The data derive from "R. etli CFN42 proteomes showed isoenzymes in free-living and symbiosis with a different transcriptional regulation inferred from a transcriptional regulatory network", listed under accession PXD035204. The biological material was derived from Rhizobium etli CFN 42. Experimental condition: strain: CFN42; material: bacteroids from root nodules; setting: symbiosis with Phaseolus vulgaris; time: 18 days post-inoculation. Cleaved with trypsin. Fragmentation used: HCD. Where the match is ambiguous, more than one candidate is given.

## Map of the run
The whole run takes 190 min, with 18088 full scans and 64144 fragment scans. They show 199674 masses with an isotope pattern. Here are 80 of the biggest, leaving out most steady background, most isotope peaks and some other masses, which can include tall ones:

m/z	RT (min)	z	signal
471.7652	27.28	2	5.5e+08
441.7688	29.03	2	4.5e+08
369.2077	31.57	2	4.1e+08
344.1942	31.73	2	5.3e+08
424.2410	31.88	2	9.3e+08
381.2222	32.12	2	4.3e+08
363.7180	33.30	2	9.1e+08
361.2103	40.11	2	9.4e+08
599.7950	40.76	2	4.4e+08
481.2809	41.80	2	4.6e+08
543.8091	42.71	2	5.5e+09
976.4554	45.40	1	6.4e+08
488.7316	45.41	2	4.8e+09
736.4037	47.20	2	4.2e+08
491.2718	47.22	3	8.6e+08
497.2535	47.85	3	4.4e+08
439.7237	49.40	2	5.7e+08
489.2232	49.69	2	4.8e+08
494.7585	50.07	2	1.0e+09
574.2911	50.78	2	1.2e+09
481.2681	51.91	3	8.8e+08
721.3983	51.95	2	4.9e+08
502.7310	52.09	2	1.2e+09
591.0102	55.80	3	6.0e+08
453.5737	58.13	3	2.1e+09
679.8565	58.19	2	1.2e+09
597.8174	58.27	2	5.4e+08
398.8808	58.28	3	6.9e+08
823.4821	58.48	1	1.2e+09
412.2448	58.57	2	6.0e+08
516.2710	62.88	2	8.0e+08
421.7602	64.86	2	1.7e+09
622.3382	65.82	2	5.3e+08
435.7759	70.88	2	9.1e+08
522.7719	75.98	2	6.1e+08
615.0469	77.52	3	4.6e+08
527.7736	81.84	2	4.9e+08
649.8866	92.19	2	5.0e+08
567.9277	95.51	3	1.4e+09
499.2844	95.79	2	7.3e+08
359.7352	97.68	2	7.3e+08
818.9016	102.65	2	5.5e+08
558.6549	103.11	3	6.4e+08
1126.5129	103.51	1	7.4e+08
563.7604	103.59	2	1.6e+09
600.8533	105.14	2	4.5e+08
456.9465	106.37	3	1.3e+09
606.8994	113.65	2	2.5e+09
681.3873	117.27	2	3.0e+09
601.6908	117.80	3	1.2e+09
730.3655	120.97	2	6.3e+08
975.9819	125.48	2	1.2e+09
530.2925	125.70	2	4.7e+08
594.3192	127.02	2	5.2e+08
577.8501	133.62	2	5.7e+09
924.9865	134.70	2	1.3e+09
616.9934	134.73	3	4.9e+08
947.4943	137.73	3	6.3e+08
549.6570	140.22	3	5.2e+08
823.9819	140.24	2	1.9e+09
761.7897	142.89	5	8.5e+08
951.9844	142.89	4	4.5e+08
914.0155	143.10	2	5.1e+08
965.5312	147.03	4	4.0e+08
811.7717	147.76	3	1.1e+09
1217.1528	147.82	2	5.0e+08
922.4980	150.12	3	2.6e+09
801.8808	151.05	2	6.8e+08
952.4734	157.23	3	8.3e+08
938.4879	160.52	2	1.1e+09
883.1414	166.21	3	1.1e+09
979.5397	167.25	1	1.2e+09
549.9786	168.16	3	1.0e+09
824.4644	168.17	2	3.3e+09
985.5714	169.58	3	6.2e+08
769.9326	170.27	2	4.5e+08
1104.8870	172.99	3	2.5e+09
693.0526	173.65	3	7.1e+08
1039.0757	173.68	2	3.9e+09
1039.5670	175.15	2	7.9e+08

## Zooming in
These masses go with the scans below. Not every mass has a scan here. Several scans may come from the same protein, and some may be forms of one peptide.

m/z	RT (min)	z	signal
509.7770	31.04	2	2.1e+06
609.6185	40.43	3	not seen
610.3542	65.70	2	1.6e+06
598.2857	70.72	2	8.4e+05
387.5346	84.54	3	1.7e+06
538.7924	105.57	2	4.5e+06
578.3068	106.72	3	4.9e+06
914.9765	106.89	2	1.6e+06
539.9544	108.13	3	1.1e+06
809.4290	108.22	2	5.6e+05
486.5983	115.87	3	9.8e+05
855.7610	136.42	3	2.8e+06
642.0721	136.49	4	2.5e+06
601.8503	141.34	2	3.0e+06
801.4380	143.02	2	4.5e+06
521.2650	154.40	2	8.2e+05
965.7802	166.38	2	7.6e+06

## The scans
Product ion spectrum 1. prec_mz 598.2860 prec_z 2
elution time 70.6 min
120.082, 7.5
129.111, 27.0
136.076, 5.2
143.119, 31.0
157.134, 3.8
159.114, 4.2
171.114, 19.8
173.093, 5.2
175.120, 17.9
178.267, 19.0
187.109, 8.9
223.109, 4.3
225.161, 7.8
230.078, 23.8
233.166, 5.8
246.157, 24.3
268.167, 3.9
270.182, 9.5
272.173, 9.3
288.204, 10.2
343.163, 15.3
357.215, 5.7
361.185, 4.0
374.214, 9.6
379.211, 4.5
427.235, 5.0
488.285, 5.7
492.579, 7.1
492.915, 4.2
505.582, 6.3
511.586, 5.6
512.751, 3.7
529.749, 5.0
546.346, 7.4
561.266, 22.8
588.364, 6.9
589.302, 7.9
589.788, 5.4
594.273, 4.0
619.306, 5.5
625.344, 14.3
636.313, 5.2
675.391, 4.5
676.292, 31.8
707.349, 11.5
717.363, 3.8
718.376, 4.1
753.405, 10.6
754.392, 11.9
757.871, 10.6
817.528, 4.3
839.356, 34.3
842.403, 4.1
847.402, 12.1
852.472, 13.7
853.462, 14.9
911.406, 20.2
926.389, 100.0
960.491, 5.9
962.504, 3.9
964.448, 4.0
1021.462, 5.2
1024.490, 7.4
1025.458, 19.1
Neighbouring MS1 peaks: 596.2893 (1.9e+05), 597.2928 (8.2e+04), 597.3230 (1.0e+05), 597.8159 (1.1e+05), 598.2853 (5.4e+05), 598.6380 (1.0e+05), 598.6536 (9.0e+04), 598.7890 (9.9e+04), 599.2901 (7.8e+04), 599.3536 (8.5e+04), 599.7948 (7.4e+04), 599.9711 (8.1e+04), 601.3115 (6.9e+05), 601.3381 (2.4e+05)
Fragment assignments: 136.08 Imm-Y; 143.12 a2; 159.11 internal VS-CO; 171.11 b2; 175.12 y1; 187.11 internal VS; 246.16 y2; 270.18 b3; 357.22 b4; 361.19 y3; 561.27 y5; 676.29 y6; 839.36 y7; 926.39 y8; 1021.46 b10; 1025.46 y9
Possible sequences:
1) GLVSYDAEDAR: near certain, 99%

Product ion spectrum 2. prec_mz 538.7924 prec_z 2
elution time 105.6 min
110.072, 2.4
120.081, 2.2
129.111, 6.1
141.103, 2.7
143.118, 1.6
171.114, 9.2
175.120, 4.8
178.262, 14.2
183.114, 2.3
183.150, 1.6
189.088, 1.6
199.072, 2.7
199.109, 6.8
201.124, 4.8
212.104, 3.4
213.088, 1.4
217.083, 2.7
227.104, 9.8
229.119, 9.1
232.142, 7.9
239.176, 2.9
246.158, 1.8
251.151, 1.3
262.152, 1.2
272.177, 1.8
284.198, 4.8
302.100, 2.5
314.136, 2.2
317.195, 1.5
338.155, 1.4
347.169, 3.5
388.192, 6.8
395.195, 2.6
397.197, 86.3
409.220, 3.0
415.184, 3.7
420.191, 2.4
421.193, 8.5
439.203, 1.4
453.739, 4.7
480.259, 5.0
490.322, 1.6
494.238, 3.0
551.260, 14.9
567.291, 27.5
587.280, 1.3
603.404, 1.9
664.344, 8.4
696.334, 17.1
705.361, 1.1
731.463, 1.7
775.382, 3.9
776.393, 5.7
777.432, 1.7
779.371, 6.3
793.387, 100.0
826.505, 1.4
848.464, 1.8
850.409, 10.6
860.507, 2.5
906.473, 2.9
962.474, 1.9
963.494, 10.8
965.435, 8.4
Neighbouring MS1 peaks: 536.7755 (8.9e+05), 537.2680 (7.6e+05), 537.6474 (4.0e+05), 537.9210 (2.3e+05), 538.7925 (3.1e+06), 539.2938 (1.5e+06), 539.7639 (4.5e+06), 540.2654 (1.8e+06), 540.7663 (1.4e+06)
Fragment assignments: 120.08 Imm-F; 143.12 a2; 171.11 b2; 175.12 y1; 189.09 internal ES-CO; 199.07 internal ES-H2O; 199.11 internal PE-CO; 217.08 internal ES; 227.10 internal PE; 262.15 y2; 284.20 b3; 314.14 internal PES; 388.19 y7-H2O++; 397.20 y7++; 409.22 y3; 453.74 y8++; 480.26 y4; 567.29 y5; 696.33 y6; 775.38 y7-H2O; 793.39 y7; 906.47 y8; 963.49 y9
Possible sequences:
1) LGLPESAFSR: near certain, 99%

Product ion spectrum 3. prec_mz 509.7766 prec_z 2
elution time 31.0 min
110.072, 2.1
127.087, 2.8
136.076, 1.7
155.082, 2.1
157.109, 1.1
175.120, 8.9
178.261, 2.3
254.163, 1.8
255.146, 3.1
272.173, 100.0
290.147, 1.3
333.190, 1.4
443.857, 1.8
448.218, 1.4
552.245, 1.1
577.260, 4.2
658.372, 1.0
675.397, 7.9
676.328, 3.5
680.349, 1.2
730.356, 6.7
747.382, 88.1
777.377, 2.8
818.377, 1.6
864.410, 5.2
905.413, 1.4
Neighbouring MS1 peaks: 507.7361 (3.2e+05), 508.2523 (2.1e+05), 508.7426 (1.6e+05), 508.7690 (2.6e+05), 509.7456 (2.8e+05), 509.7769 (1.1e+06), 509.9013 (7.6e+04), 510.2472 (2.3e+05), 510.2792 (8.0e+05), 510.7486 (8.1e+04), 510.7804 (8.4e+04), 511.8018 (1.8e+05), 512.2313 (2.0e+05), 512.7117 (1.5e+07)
Fragment assignments: 136.08 Imm-Y; 157.11 y1-H2O; 175.12 y1; 254.16 y2-H2O; 255.15 y2-NH3; 272.17 y2; 730.36 b6-NH3; 747.38 b6
Possible sequences:
1) RVVYNDPR: very likely, 90%

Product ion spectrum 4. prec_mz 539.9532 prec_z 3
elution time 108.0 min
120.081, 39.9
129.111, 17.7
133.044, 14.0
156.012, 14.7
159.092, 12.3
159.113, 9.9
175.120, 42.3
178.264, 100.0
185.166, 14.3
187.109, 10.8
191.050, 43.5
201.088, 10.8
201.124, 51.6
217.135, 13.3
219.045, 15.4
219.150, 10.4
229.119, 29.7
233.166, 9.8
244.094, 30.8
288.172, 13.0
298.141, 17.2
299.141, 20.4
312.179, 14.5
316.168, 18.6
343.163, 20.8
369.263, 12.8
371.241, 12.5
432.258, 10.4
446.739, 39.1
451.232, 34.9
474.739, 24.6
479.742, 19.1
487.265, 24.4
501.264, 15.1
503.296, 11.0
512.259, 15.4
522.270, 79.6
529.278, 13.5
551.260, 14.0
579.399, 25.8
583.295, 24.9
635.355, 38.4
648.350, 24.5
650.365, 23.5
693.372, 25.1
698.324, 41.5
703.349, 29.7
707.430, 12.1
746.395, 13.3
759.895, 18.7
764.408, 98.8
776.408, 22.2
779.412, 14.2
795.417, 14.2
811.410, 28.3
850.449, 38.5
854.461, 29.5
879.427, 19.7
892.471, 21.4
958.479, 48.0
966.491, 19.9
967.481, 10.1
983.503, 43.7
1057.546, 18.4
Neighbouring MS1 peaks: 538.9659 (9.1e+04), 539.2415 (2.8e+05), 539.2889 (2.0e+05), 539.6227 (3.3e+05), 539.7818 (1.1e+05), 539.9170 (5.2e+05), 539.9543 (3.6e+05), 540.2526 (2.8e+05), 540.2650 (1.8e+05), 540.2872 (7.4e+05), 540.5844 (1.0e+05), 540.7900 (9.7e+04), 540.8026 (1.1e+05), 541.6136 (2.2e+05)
Fragment assignments: 120.08 Imm-F; 133.04 Imm-C(cam); 175.12 y1; 185.17 a2; 369.26 b3; 451.23 y3; 522.27 y4; 579.40 b5; 635.36 y5; 703.35 y11++; 759.90 y12++; 854.46 b7; 879.43 y7; 983.50 b8
Possible sequences:
1) VLRPIC[Carbamidomethyl]DELAFER: near certain, 99%
Probably co-isolated: DIAEFAAVSR/2 at m/z 539.78, with 229.12 b2; 432.26 y4; 503.30 y5; 650.37 y6; 779.41 y7; 850.45 y8

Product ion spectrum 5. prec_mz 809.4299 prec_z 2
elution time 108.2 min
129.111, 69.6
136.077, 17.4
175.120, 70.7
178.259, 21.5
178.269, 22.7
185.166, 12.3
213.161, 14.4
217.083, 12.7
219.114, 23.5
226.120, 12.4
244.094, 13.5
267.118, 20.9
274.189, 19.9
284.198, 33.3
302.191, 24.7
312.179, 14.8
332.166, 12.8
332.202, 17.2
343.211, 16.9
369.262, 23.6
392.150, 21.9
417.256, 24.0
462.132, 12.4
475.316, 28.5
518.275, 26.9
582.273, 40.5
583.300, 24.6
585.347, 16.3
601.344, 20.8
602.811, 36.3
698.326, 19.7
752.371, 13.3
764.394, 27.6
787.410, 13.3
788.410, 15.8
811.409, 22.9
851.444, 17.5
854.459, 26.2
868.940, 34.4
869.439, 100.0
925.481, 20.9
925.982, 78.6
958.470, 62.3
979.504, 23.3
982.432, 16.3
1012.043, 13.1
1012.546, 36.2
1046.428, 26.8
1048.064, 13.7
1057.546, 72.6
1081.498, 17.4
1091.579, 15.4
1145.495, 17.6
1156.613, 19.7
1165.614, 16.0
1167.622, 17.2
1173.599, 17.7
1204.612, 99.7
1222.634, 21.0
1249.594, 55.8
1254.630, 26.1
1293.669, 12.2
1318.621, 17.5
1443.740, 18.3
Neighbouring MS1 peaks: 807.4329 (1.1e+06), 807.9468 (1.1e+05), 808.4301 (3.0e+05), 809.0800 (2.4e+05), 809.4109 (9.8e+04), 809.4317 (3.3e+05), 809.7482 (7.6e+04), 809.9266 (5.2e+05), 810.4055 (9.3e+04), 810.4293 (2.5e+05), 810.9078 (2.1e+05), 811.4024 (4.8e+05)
Same neutral mass as scan 4, in a different charge state and at about the same time. The peaks in common include scan 4's b3, b7 and y1.
Fragment assignments: 175.12 y1; 185.17 a2; 213.16 b2; 369.26 b3; 764.39 y6; 854.46 b7; 1167.62 b10; 1249.59 y10; 1443.74 b12
Possible sequences:
1) VLRPIC[Carbamidomethyl]DELAFER: very likely, 90%

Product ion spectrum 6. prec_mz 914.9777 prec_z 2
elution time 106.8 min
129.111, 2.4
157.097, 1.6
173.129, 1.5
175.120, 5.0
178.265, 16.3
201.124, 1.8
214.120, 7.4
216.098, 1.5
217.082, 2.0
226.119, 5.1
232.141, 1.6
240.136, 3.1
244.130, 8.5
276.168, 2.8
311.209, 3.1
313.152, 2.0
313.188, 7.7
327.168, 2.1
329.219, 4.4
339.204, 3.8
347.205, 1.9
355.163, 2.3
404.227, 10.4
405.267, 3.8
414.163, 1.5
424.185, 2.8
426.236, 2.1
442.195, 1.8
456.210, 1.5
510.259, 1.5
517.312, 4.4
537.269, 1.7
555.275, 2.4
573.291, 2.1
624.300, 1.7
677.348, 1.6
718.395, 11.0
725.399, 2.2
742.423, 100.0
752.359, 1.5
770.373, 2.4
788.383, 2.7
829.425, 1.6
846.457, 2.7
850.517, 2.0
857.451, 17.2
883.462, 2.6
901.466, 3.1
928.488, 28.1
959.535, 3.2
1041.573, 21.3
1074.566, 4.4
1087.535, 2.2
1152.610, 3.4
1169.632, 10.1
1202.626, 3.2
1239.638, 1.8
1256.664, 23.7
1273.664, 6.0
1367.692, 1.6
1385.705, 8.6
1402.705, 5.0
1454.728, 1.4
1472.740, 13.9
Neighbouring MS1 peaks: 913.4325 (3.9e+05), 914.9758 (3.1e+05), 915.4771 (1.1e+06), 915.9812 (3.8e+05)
Fragment assignments: 157.10 b2; 173.13 internal SL-CO; 175.12 y1; 201.12 internal SL; 216.10 internal SQ; 217.08 internal SE; 226.12 b3-H2O; 244.13 b3; 276.17 y2; 313.19 internal QLA; 339.20 b4-H2O; 347.21 y3; 404.23 y4; 426.24 b5-H2O; 517.31 y5; 555.28 b6-H2O; 573.29 b6; 725.40 y7-NH3; 742.42 y7; 770.37 b8-H2O; 788.38 b8; 857.45 y8; 883.46 b9-H2O; 901.47 b9; 928.49 y9; 1041.57 y10; 1087.54 b11; 1152.61 y11-NH3; 1169.63 y11; 1239.64 y12-NH3; 1256.66 y12; 1367.69 y13-H2O; 1385.71 y13; 1454.73 y14-H2O; 1472.74 y14
Possible sequences:
1) VGSLSESQLADPQLGATR: near certain, 99%

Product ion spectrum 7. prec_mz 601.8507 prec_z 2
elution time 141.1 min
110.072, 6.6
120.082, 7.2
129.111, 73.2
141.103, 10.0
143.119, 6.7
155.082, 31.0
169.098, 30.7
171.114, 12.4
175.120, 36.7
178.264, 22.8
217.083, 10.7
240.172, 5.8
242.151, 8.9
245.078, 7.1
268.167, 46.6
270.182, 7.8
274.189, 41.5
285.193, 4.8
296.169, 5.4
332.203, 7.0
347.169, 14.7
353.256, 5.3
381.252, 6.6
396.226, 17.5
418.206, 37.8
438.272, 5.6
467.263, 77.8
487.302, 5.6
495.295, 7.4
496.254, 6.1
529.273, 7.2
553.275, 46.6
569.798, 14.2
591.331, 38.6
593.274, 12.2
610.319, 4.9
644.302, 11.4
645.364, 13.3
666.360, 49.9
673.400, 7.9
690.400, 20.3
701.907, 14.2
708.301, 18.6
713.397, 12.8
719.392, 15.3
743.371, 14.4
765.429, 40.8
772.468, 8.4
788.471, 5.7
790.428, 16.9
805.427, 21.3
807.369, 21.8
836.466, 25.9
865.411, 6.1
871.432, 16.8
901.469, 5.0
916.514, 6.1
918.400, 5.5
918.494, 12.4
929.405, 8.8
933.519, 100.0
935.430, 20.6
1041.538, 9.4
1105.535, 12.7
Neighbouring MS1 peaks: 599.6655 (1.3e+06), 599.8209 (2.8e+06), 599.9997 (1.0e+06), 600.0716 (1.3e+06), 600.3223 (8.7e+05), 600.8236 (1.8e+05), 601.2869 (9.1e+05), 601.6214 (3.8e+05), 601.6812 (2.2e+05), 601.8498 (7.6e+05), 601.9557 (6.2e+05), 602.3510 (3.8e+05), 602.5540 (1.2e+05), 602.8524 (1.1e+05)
Fragment assignments: 120.08 Imm-F; 143.12 a2; 171.11 b2; 175.12 y1; 268.17 internal VPA; 270.18 b3; 381.25 internal PAVL; 438.27 b5; 467.26 y9++; 496.25 y4; 553.28 y5; 666.36 y6; 765.43 y7; 836.47 y8; 933.52 y9
Possible sequences:
1) LGVPAVLGSFSR: near certain, 99%

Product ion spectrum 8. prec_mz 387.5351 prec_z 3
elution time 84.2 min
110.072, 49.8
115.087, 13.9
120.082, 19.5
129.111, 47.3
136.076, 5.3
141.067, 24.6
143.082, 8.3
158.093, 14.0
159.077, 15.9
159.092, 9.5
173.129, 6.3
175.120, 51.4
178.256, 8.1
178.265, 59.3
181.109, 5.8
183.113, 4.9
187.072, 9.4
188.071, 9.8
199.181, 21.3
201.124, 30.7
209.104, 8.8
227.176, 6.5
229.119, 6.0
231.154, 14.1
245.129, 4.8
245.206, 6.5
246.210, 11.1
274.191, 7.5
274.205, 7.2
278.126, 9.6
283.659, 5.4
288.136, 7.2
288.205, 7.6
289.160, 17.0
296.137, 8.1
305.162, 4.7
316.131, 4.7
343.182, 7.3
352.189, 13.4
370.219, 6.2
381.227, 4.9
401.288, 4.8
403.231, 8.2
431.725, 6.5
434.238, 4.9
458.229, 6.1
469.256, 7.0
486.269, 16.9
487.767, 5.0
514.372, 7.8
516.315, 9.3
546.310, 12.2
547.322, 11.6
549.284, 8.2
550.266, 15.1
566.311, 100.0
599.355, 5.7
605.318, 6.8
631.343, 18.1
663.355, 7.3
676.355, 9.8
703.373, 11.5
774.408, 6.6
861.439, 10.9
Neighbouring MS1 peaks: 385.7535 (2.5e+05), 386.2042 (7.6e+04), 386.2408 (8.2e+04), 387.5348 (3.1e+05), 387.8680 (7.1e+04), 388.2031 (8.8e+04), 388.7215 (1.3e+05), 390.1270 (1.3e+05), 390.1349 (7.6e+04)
Fragment assignments: 110.07 Imm-H; 120.08 Imm-F; 158.09 y1-NH3; 159.08 a2; 175.12 y1; 187.07 b2; 278.13 internal SAH-H2O; 283.66 y4++; 296.14 internal SAH; 305.16 y2-NH3; 352.19 y5++; 458.23 b5; 469.26 y3; 487.77 y8++; 549.28 y4-NH3; 566.31 y4; 703.37 y5; 774.41 y6; 861.44 y7
Possible sequences:
1) ADLSAHPFFR: near certain, 99%

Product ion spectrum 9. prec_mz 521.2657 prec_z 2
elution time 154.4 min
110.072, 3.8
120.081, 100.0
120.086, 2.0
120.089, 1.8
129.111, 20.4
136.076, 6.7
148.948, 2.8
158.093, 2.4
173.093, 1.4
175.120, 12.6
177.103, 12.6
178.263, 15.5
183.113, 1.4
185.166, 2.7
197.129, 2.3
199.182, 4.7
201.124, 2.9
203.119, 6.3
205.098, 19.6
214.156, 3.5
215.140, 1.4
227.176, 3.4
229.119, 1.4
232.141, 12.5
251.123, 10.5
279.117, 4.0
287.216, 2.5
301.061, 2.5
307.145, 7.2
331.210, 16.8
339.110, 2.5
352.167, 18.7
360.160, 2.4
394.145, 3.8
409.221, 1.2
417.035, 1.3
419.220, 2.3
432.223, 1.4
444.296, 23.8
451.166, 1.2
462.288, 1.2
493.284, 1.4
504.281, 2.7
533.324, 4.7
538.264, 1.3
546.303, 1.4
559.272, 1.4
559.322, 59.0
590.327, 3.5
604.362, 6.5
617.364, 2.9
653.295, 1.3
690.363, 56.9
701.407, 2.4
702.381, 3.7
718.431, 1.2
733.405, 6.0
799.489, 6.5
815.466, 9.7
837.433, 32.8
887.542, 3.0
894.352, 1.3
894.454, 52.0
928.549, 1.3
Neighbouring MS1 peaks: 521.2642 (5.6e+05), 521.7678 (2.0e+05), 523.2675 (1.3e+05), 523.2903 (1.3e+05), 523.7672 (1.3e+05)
Fragment assignments: 120.08 Imm-F; 158.09 y1-NH3; 175.12 y1; 177.10 a2; 201.12 internal DI-CO; 205.10 b2; 229.12 internal DI; 232.14 y2; 251.12 internal FM-CO; 279.12 internal FM; 331.21 y3; 352.17 b3; 360.16 internal MDI; 394.15 internal FMD; 419.22 y7++; 444.30 y4; 451.17 internal GFMD; 559.32 y5; 690.36 y6; 837.43 y7; 894.45 y8
Possible sequences:
1) FGFMDIVGR: near certain, 99%

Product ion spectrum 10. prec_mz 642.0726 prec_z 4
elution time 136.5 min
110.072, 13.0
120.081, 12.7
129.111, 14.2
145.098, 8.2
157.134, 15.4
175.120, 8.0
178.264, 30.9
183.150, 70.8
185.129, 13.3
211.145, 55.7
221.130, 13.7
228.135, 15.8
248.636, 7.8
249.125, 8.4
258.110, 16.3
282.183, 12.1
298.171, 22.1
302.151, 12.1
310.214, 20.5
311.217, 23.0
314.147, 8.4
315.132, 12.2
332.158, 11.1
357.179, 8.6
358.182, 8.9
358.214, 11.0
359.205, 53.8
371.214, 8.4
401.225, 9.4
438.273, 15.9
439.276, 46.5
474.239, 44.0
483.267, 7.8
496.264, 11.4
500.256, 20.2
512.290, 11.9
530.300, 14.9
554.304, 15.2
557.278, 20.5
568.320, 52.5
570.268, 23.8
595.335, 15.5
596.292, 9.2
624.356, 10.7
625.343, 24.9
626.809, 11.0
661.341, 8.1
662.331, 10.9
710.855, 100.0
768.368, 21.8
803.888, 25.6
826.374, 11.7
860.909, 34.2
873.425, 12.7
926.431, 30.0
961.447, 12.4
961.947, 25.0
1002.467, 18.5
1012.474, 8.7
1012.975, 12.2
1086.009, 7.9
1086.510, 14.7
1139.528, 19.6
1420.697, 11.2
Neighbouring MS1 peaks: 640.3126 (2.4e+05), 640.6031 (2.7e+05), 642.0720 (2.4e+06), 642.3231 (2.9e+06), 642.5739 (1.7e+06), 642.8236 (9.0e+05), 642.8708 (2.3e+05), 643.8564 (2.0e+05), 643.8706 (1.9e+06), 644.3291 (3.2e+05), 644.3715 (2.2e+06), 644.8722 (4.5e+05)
Fragment assignments: 110.07 Imm-H; 120.08 Imm-F; 157.13 a2; 175.12 y1; 183.15 internal PI-CO; 185.13 b2; 211.15 internal PI; 221.13 internal FT-CO; 248.64 y4++; 249.13 internal FT; 282.18 b3; 298.17 y5++; 358.21 internal PIF; 359.21 y3; 474.24 y12+++; 496.26 y4; 530.30 internal PIFTA; 570.27 y9++; 595.34 y5; 626.81 y10++; 661.34 internal PIFTAM; 662.33 y11++; 710.86 y12++; 768.37 y13++; 803.89 y14++; 860.91 y15++; 873.43 y7; 926.43 y16++; 961.95 y17++; 1002.47 y8; 1012.47 y18++; 1012.98 y18++ M+1; 1086.01 y19++; 1086.51 y19++ M+1; 1139.53 y9; 1420.70 y12
Possible sequences:
1) LAPIFTAMNADPALHEYDVHPSR: near certain, 99%

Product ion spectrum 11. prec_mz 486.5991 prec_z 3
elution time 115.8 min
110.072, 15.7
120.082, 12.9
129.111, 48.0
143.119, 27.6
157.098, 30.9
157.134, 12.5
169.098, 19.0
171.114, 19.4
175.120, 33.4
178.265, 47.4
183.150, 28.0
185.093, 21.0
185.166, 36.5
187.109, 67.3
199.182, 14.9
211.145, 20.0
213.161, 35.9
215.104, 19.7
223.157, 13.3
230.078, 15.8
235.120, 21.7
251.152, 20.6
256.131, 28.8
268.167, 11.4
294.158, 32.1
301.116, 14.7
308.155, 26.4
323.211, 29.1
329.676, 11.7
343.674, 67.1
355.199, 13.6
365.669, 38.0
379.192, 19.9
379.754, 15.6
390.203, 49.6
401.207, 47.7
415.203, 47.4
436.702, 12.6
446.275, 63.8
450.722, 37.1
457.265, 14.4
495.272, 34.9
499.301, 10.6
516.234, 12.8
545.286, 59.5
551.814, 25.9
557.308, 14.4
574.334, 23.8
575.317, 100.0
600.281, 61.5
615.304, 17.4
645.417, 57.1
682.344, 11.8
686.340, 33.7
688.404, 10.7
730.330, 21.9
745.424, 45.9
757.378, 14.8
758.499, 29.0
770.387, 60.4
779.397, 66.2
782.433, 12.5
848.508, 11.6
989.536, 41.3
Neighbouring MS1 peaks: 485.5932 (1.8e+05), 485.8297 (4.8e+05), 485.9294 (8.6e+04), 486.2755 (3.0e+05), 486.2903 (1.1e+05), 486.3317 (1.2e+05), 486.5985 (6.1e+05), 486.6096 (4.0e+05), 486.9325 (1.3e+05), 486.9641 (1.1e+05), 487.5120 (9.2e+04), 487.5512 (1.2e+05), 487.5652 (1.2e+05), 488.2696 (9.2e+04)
Fragment assignments: 110.07 Imm-H; 175.12 y1; 223.16 a2; 251.15 b2; 401.21 internal EGLT; 446.28 y4; 557.31 y5-H2O; 575.32 y5; 600.28 b5; 688.40 y6; 745.42 y7; 770.39 b7
Possible sequences:
1) HIAYDIGIEGLTR: near certain, 99%
Probably co-isolated: SPAVLPLPHPSWR/3 at m/z 486.28, with 185.09 b2; 256.13 b3; 355.20 b4; 545.29 y4; 682.34 y5; 779.40 y6; 989.54 y8

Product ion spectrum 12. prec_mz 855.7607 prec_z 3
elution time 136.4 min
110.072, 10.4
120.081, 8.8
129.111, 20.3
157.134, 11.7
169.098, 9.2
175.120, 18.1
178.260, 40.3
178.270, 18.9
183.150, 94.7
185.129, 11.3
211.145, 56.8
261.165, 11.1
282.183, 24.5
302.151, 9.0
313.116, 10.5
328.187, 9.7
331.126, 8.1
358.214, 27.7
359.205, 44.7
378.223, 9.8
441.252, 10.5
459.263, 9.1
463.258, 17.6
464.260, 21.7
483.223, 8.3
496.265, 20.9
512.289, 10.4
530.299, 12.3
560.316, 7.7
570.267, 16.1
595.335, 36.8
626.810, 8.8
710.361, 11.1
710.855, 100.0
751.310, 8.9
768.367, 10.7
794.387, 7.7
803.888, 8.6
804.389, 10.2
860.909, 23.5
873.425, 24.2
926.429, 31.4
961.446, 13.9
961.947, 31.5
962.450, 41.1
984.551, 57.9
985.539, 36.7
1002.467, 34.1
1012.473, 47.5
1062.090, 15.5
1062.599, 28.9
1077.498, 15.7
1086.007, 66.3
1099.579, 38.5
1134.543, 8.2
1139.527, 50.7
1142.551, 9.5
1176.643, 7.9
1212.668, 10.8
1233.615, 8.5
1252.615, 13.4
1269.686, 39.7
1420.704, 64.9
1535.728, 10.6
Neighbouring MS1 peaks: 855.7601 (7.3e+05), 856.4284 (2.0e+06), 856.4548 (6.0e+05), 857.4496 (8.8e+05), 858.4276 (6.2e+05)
The same neutral mass as scan 10, in a different charge state and at about the same time. Shared peaks include that scan's y12++, y13++, y14++, y15++, y16++, y17++, y18++ and y19++.
Fragment assignments: 110.07 Imm-H; 120.08 Imm-F; 157.13 a2; 169.10 internal AP; 175.12 y1; 183.15 internal PI-CO; 185.13 b2; 211.15 internal PI; 282.18 b3; 358.21 internal PIF; 359.21 y3; 459.26 internal PIFT; 496.27 y4; 530.30 internal PIFTA; 570.27 y9++; 595.34 y5; 626.81 y10++; 710.36 y6; 710.86 y12++; 768.37 y13++; 794.39 y21+++; 803.89 y14++; 804.39 y14++ M+1; 860.91 y15++; 873.43 y7; 926.43 y16++; 961.95 y17++; 962.45 y17++ M+1; 1002.47 y8; 1012.47 y18++; 1077.50 y19-NH3++; 1086.01 y19++; 1139.53 y9; 1142.55 y20++; 1252.62 y10; 1420.70 y12; 1535.73 y13
Possible sequences:
1) LAPIFTAMNADPALHEYDVHPSR: near certain, 99%

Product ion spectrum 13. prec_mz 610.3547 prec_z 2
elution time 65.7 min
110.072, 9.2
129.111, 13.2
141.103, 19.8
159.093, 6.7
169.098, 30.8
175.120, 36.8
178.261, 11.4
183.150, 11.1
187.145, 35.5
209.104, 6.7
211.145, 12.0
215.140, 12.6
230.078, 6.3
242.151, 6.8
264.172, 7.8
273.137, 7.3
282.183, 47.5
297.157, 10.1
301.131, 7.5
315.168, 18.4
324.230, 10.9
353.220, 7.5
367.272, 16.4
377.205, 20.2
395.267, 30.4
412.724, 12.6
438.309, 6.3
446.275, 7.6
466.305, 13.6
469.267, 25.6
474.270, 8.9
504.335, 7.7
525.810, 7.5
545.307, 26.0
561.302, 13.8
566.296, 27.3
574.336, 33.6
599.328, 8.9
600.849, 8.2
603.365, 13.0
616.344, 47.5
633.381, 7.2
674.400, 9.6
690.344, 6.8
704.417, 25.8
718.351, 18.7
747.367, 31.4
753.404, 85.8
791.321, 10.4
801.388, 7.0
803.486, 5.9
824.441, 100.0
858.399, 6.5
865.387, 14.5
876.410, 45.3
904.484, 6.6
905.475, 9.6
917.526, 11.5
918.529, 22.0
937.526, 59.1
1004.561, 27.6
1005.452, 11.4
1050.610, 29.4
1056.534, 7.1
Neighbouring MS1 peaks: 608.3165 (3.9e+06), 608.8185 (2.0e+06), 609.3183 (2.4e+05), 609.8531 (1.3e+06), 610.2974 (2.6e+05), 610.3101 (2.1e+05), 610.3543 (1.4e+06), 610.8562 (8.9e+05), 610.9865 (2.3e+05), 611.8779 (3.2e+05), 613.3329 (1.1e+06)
Fragment assignments: 110.07 Imm-H; 141.10 a2; 169.10 b2; 175.12 y1; 183.15 internal PI-CO; 209.10 internal AH; 211.15 internal PI; 264.17 b3-H2O; 282.18 b3; 324.23 internal PII; 367.27 a4; 377.21 y7++; 395.27 b4; 412.72 y8++; 438.31 a5; 466.31 b5; 469.27 y9++; 474.27 y4; 525.81 y10++; 545.31 y5; 574.34 y11++; 600.85 p-H2O++; 603.37 b6; 616.34 y6; 674.40 b7; 753.40 y7; 824.44 y8; 937.53 y9; 1050.61 y10
Possible sequences:
1) APIIAHAAALDR with an M+1 precursor: near certain, 99%

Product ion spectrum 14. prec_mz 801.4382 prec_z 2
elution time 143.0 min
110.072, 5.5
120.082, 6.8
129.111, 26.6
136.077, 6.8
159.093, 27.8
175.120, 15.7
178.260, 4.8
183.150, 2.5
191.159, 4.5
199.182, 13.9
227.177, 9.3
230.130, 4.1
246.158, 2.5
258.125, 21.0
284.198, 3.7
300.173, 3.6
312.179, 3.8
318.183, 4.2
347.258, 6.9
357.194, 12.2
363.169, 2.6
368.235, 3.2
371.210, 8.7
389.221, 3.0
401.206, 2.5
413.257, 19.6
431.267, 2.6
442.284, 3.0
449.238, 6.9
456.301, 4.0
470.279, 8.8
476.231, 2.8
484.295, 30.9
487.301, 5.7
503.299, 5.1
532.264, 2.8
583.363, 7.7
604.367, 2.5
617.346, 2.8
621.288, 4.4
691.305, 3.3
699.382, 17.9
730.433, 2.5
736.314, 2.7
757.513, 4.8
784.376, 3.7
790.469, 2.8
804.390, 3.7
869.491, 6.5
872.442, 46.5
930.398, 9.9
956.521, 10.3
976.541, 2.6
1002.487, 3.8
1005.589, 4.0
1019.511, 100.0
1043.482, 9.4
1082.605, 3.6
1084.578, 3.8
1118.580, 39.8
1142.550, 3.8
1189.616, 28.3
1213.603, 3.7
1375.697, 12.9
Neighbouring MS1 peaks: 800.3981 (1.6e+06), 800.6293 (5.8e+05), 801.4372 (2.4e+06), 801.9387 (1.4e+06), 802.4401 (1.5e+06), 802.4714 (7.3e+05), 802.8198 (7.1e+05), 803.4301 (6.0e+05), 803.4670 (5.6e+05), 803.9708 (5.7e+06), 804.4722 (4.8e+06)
Fragment assignments: 110.07 Imm-H; 120.08 Imm-F; 136.08 Imm-Y; 159.09 Imm-W; 175.12 y1; 199.18 a2; 227.18 b2; 230.13 internal WA-CO; 258.13 internal WA; 300.17 internal IW; 312.18 y2; 318.18 internal AVF; 357.19 internal WAV; 371.21 internal IWA; 389.22 internal AVFA; 401.21 y7++; 413.26 b3; 456.30 a4; 470.28 internal IWAV; 484.30 b4; 532.26 y4; 583.36 b5; 730.43 b6; 784.38 y7-NH3; 872.44 y8; 1002.49 y9-NH3; 1019.51 y9; 1118.58 y10; 1189.62 y11; 1375.70 y12
Possible sequences:
1) LIWAVFAPTAGYHR: near certain, 99%

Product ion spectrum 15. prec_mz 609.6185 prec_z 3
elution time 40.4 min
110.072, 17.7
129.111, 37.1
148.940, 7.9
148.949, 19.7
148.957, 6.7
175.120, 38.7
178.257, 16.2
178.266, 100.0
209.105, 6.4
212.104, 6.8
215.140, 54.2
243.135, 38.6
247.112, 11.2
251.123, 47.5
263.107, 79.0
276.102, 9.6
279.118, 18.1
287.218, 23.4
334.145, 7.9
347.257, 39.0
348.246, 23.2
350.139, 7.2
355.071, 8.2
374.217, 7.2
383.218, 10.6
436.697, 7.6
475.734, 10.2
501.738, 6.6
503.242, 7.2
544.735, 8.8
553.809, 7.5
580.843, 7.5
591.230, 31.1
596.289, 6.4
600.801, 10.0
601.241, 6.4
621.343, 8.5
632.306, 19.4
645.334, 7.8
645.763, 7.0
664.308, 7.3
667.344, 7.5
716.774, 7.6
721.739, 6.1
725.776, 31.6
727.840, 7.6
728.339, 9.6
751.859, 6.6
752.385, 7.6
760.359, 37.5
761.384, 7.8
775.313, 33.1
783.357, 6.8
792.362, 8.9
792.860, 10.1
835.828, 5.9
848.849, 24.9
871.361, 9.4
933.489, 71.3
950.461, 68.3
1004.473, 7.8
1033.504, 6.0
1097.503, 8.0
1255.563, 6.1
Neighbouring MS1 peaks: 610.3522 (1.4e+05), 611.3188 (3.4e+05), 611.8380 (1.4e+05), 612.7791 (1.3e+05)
Fragment assignments: 110.07 Imm-H; 175.12 y1; 215.14 a2; 243.14 b2; 383.22 y3; 475.73 y8++; 503.24 y4-NH3; 667.34 y5; 727.84 y14++; 728.34 y14++ M+1; 760.36 y15-CH4SO++; 783.36 y15-H2O++; 792.36 y15++; 792.86 y15++ M+1; 950.46 y8; 1033.50 y9-CH4SO; 1097.50 y9; 1255.56 y11
Possible sequences:
1) IEEGAASAM[Oxidation]PGEFHHAR with an M+1 precursor: near certain, 99%

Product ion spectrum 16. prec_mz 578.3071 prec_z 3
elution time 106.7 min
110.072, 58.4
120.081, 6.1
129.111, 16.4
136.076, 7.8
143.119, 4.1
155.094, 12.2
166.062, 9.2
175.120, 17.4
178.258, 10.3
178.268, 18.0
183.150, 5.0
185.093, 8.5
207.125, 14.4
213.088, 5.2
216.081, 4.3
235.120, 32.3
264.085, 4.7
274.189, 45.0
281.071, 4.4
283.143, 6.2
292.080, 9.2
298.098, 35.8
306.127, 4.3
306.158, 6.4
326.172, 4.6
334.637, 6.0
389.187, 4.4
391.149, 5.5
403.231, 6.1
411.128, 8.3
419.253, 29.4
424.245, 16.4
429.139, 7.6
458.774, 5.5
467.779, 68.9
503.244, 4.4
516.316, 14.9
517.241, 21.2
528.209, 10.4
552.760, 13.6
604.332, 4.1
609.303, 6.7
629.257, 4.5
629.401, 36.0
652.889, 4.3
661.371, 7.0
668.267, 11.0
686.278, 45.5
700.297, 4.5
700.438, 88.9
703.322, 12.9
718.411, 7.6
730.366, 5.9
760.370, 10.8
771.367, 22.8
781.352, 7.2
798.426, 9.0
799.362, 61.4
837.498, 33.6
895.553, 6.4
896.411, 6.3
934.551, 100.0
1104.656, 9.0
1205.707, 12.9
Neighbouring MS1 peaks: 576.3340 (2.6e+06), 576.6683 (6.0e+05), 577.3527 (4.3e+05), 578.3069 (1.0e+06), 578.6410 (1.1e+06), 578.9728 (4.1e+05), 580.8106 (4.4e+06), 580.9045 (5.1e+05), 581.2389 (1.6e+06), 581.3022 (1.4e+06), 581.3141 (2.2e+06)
Fragment assignments: 110.07 Imm-H; 175.12 y1; 207.13 internal PH-CO; 235.12 internal PH; 264.09 internal C[Carbamidomethyl]M-CO; 274.19 y2; 292.08 internal C[Carbamidomethyl]M; 298.10 b2; 306.13 b5-H2O++; 306.16 internal PHA; 334.64 b6-H2O++; 389.19 internal MVTG; 391.15 internal C[Carbamidomethyl]MV; 403.23 y3; 411.13 b3-H2O; 419.25 y7++; 429.14 b3; 458.77 y8-H2O++; 467.78 y8++; 516.32 y4; 517.24 b9++; 528.21 b4; 552.76 b10++; 609.30 b11++; 629.26 b5; 629.40 y5; 652.89 y12++; 661.37 internal PHALLE; 668.27 b6-H2O; 686.28 b6; 700.44 y6; 718.41 y13++; 730.37 b13++; 771.37 a7; 781.35 b7-H2O; 798.43 y14++; 799.36 b7; 837.50 y7; 896.41 b8; 934.55 y8; 1104.66 y10; 1205.71 y11
Possible sequences:
1) HC[Carbamidomethyl]MVTGIPHALLEVR: near certain, 99%

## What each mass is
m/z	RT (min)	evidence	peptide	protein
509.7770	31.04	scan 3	RVVYNDPR	mutM
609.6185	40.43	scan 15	IEEGAASAM[Oxidation]PGEFHHAR with an M+1 precursor	mutM
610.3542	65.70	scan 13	APIIAHAAALDR with an M+1 precursor	Beta-lactamase-like domain protein (Q2JZ17)
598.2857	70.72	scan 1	GLVSYDAEDAR	proB
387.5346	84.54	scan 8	ADLSAHPFFR	mutM
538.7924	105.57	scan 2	LGLPESAFSR	N-formylglutamate amidohydrolase protein (Q2K4D6)
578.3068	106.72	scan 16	HC[Carbamidomethyl]MVTGIPHALLEVR	N-formylglutamate amidohydrolase protein (Q2K4D6)
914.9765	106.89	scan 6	VGSLSESQLADPQLGATR	Beta-lactamase-like domain protein (Q2JZ17)
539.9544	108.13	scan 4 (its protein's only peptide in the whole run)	VLRPIC[Carbamidomethyl]DELAFER	Probable sugar ABC transporter, substrate-binding protein (Q2KE37) (rests on one peptide)
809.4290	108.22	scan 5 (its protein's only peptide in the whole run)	VLRPIC[Carbamidomethyl]DELAFER	Probable sugar ABC transporter, substrate-binding protein (Q2KE37) (rests on one peptide)
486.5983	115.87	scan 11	HIAYDIGIEGLTR	N-formylglutamate amidohydrolase protein (Q2K4D6)
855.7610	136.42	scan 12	LAPIFTAMNADPALHEYDVHPSR	N-formylglutamate amidohydrolase protein (Q2K4D6)
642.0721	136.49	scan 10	LAPIFTAMNADPALHEYDVHPSR	N-formylglutamate amidohydrolase protein (Q2K4D6)
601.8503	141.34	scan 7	LGVPAVLGSFSR	N-formylglutamate amidohydrolase protein (Q2K4D6)
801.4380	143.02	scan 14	LIWAVFAPTAGYHR	Hypothetical conserved protein (Q2K1U0)
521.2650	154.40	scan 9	FGFMDIVGR	mutM
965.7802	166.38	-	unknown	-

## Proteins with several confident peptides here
- Scans 2, 7, 10, 11, 12 and 16: 5 peptides of N-formylglutamate amidohydrolase protein (RHE_CH03544, Q2K4D6). These scans cover residues 36-58, 64-75, 205-219 and 236-258 of its 262 residues.
- Scans 3, 8, 9 and 15: 4 peptides of Formamidopyrimidine-DNA glycosylase (mutM, Q2KDA9). These scans cover residues 82-98, 119-126 and 128-146 of its 296 residues.
- Scans 6 and 13: 2 peptides of Beta-lactamase-like domain protein (RHE_PF00279, Q2JZ17). These scans cover residues 87-98 and 232-249 of its 293 residues.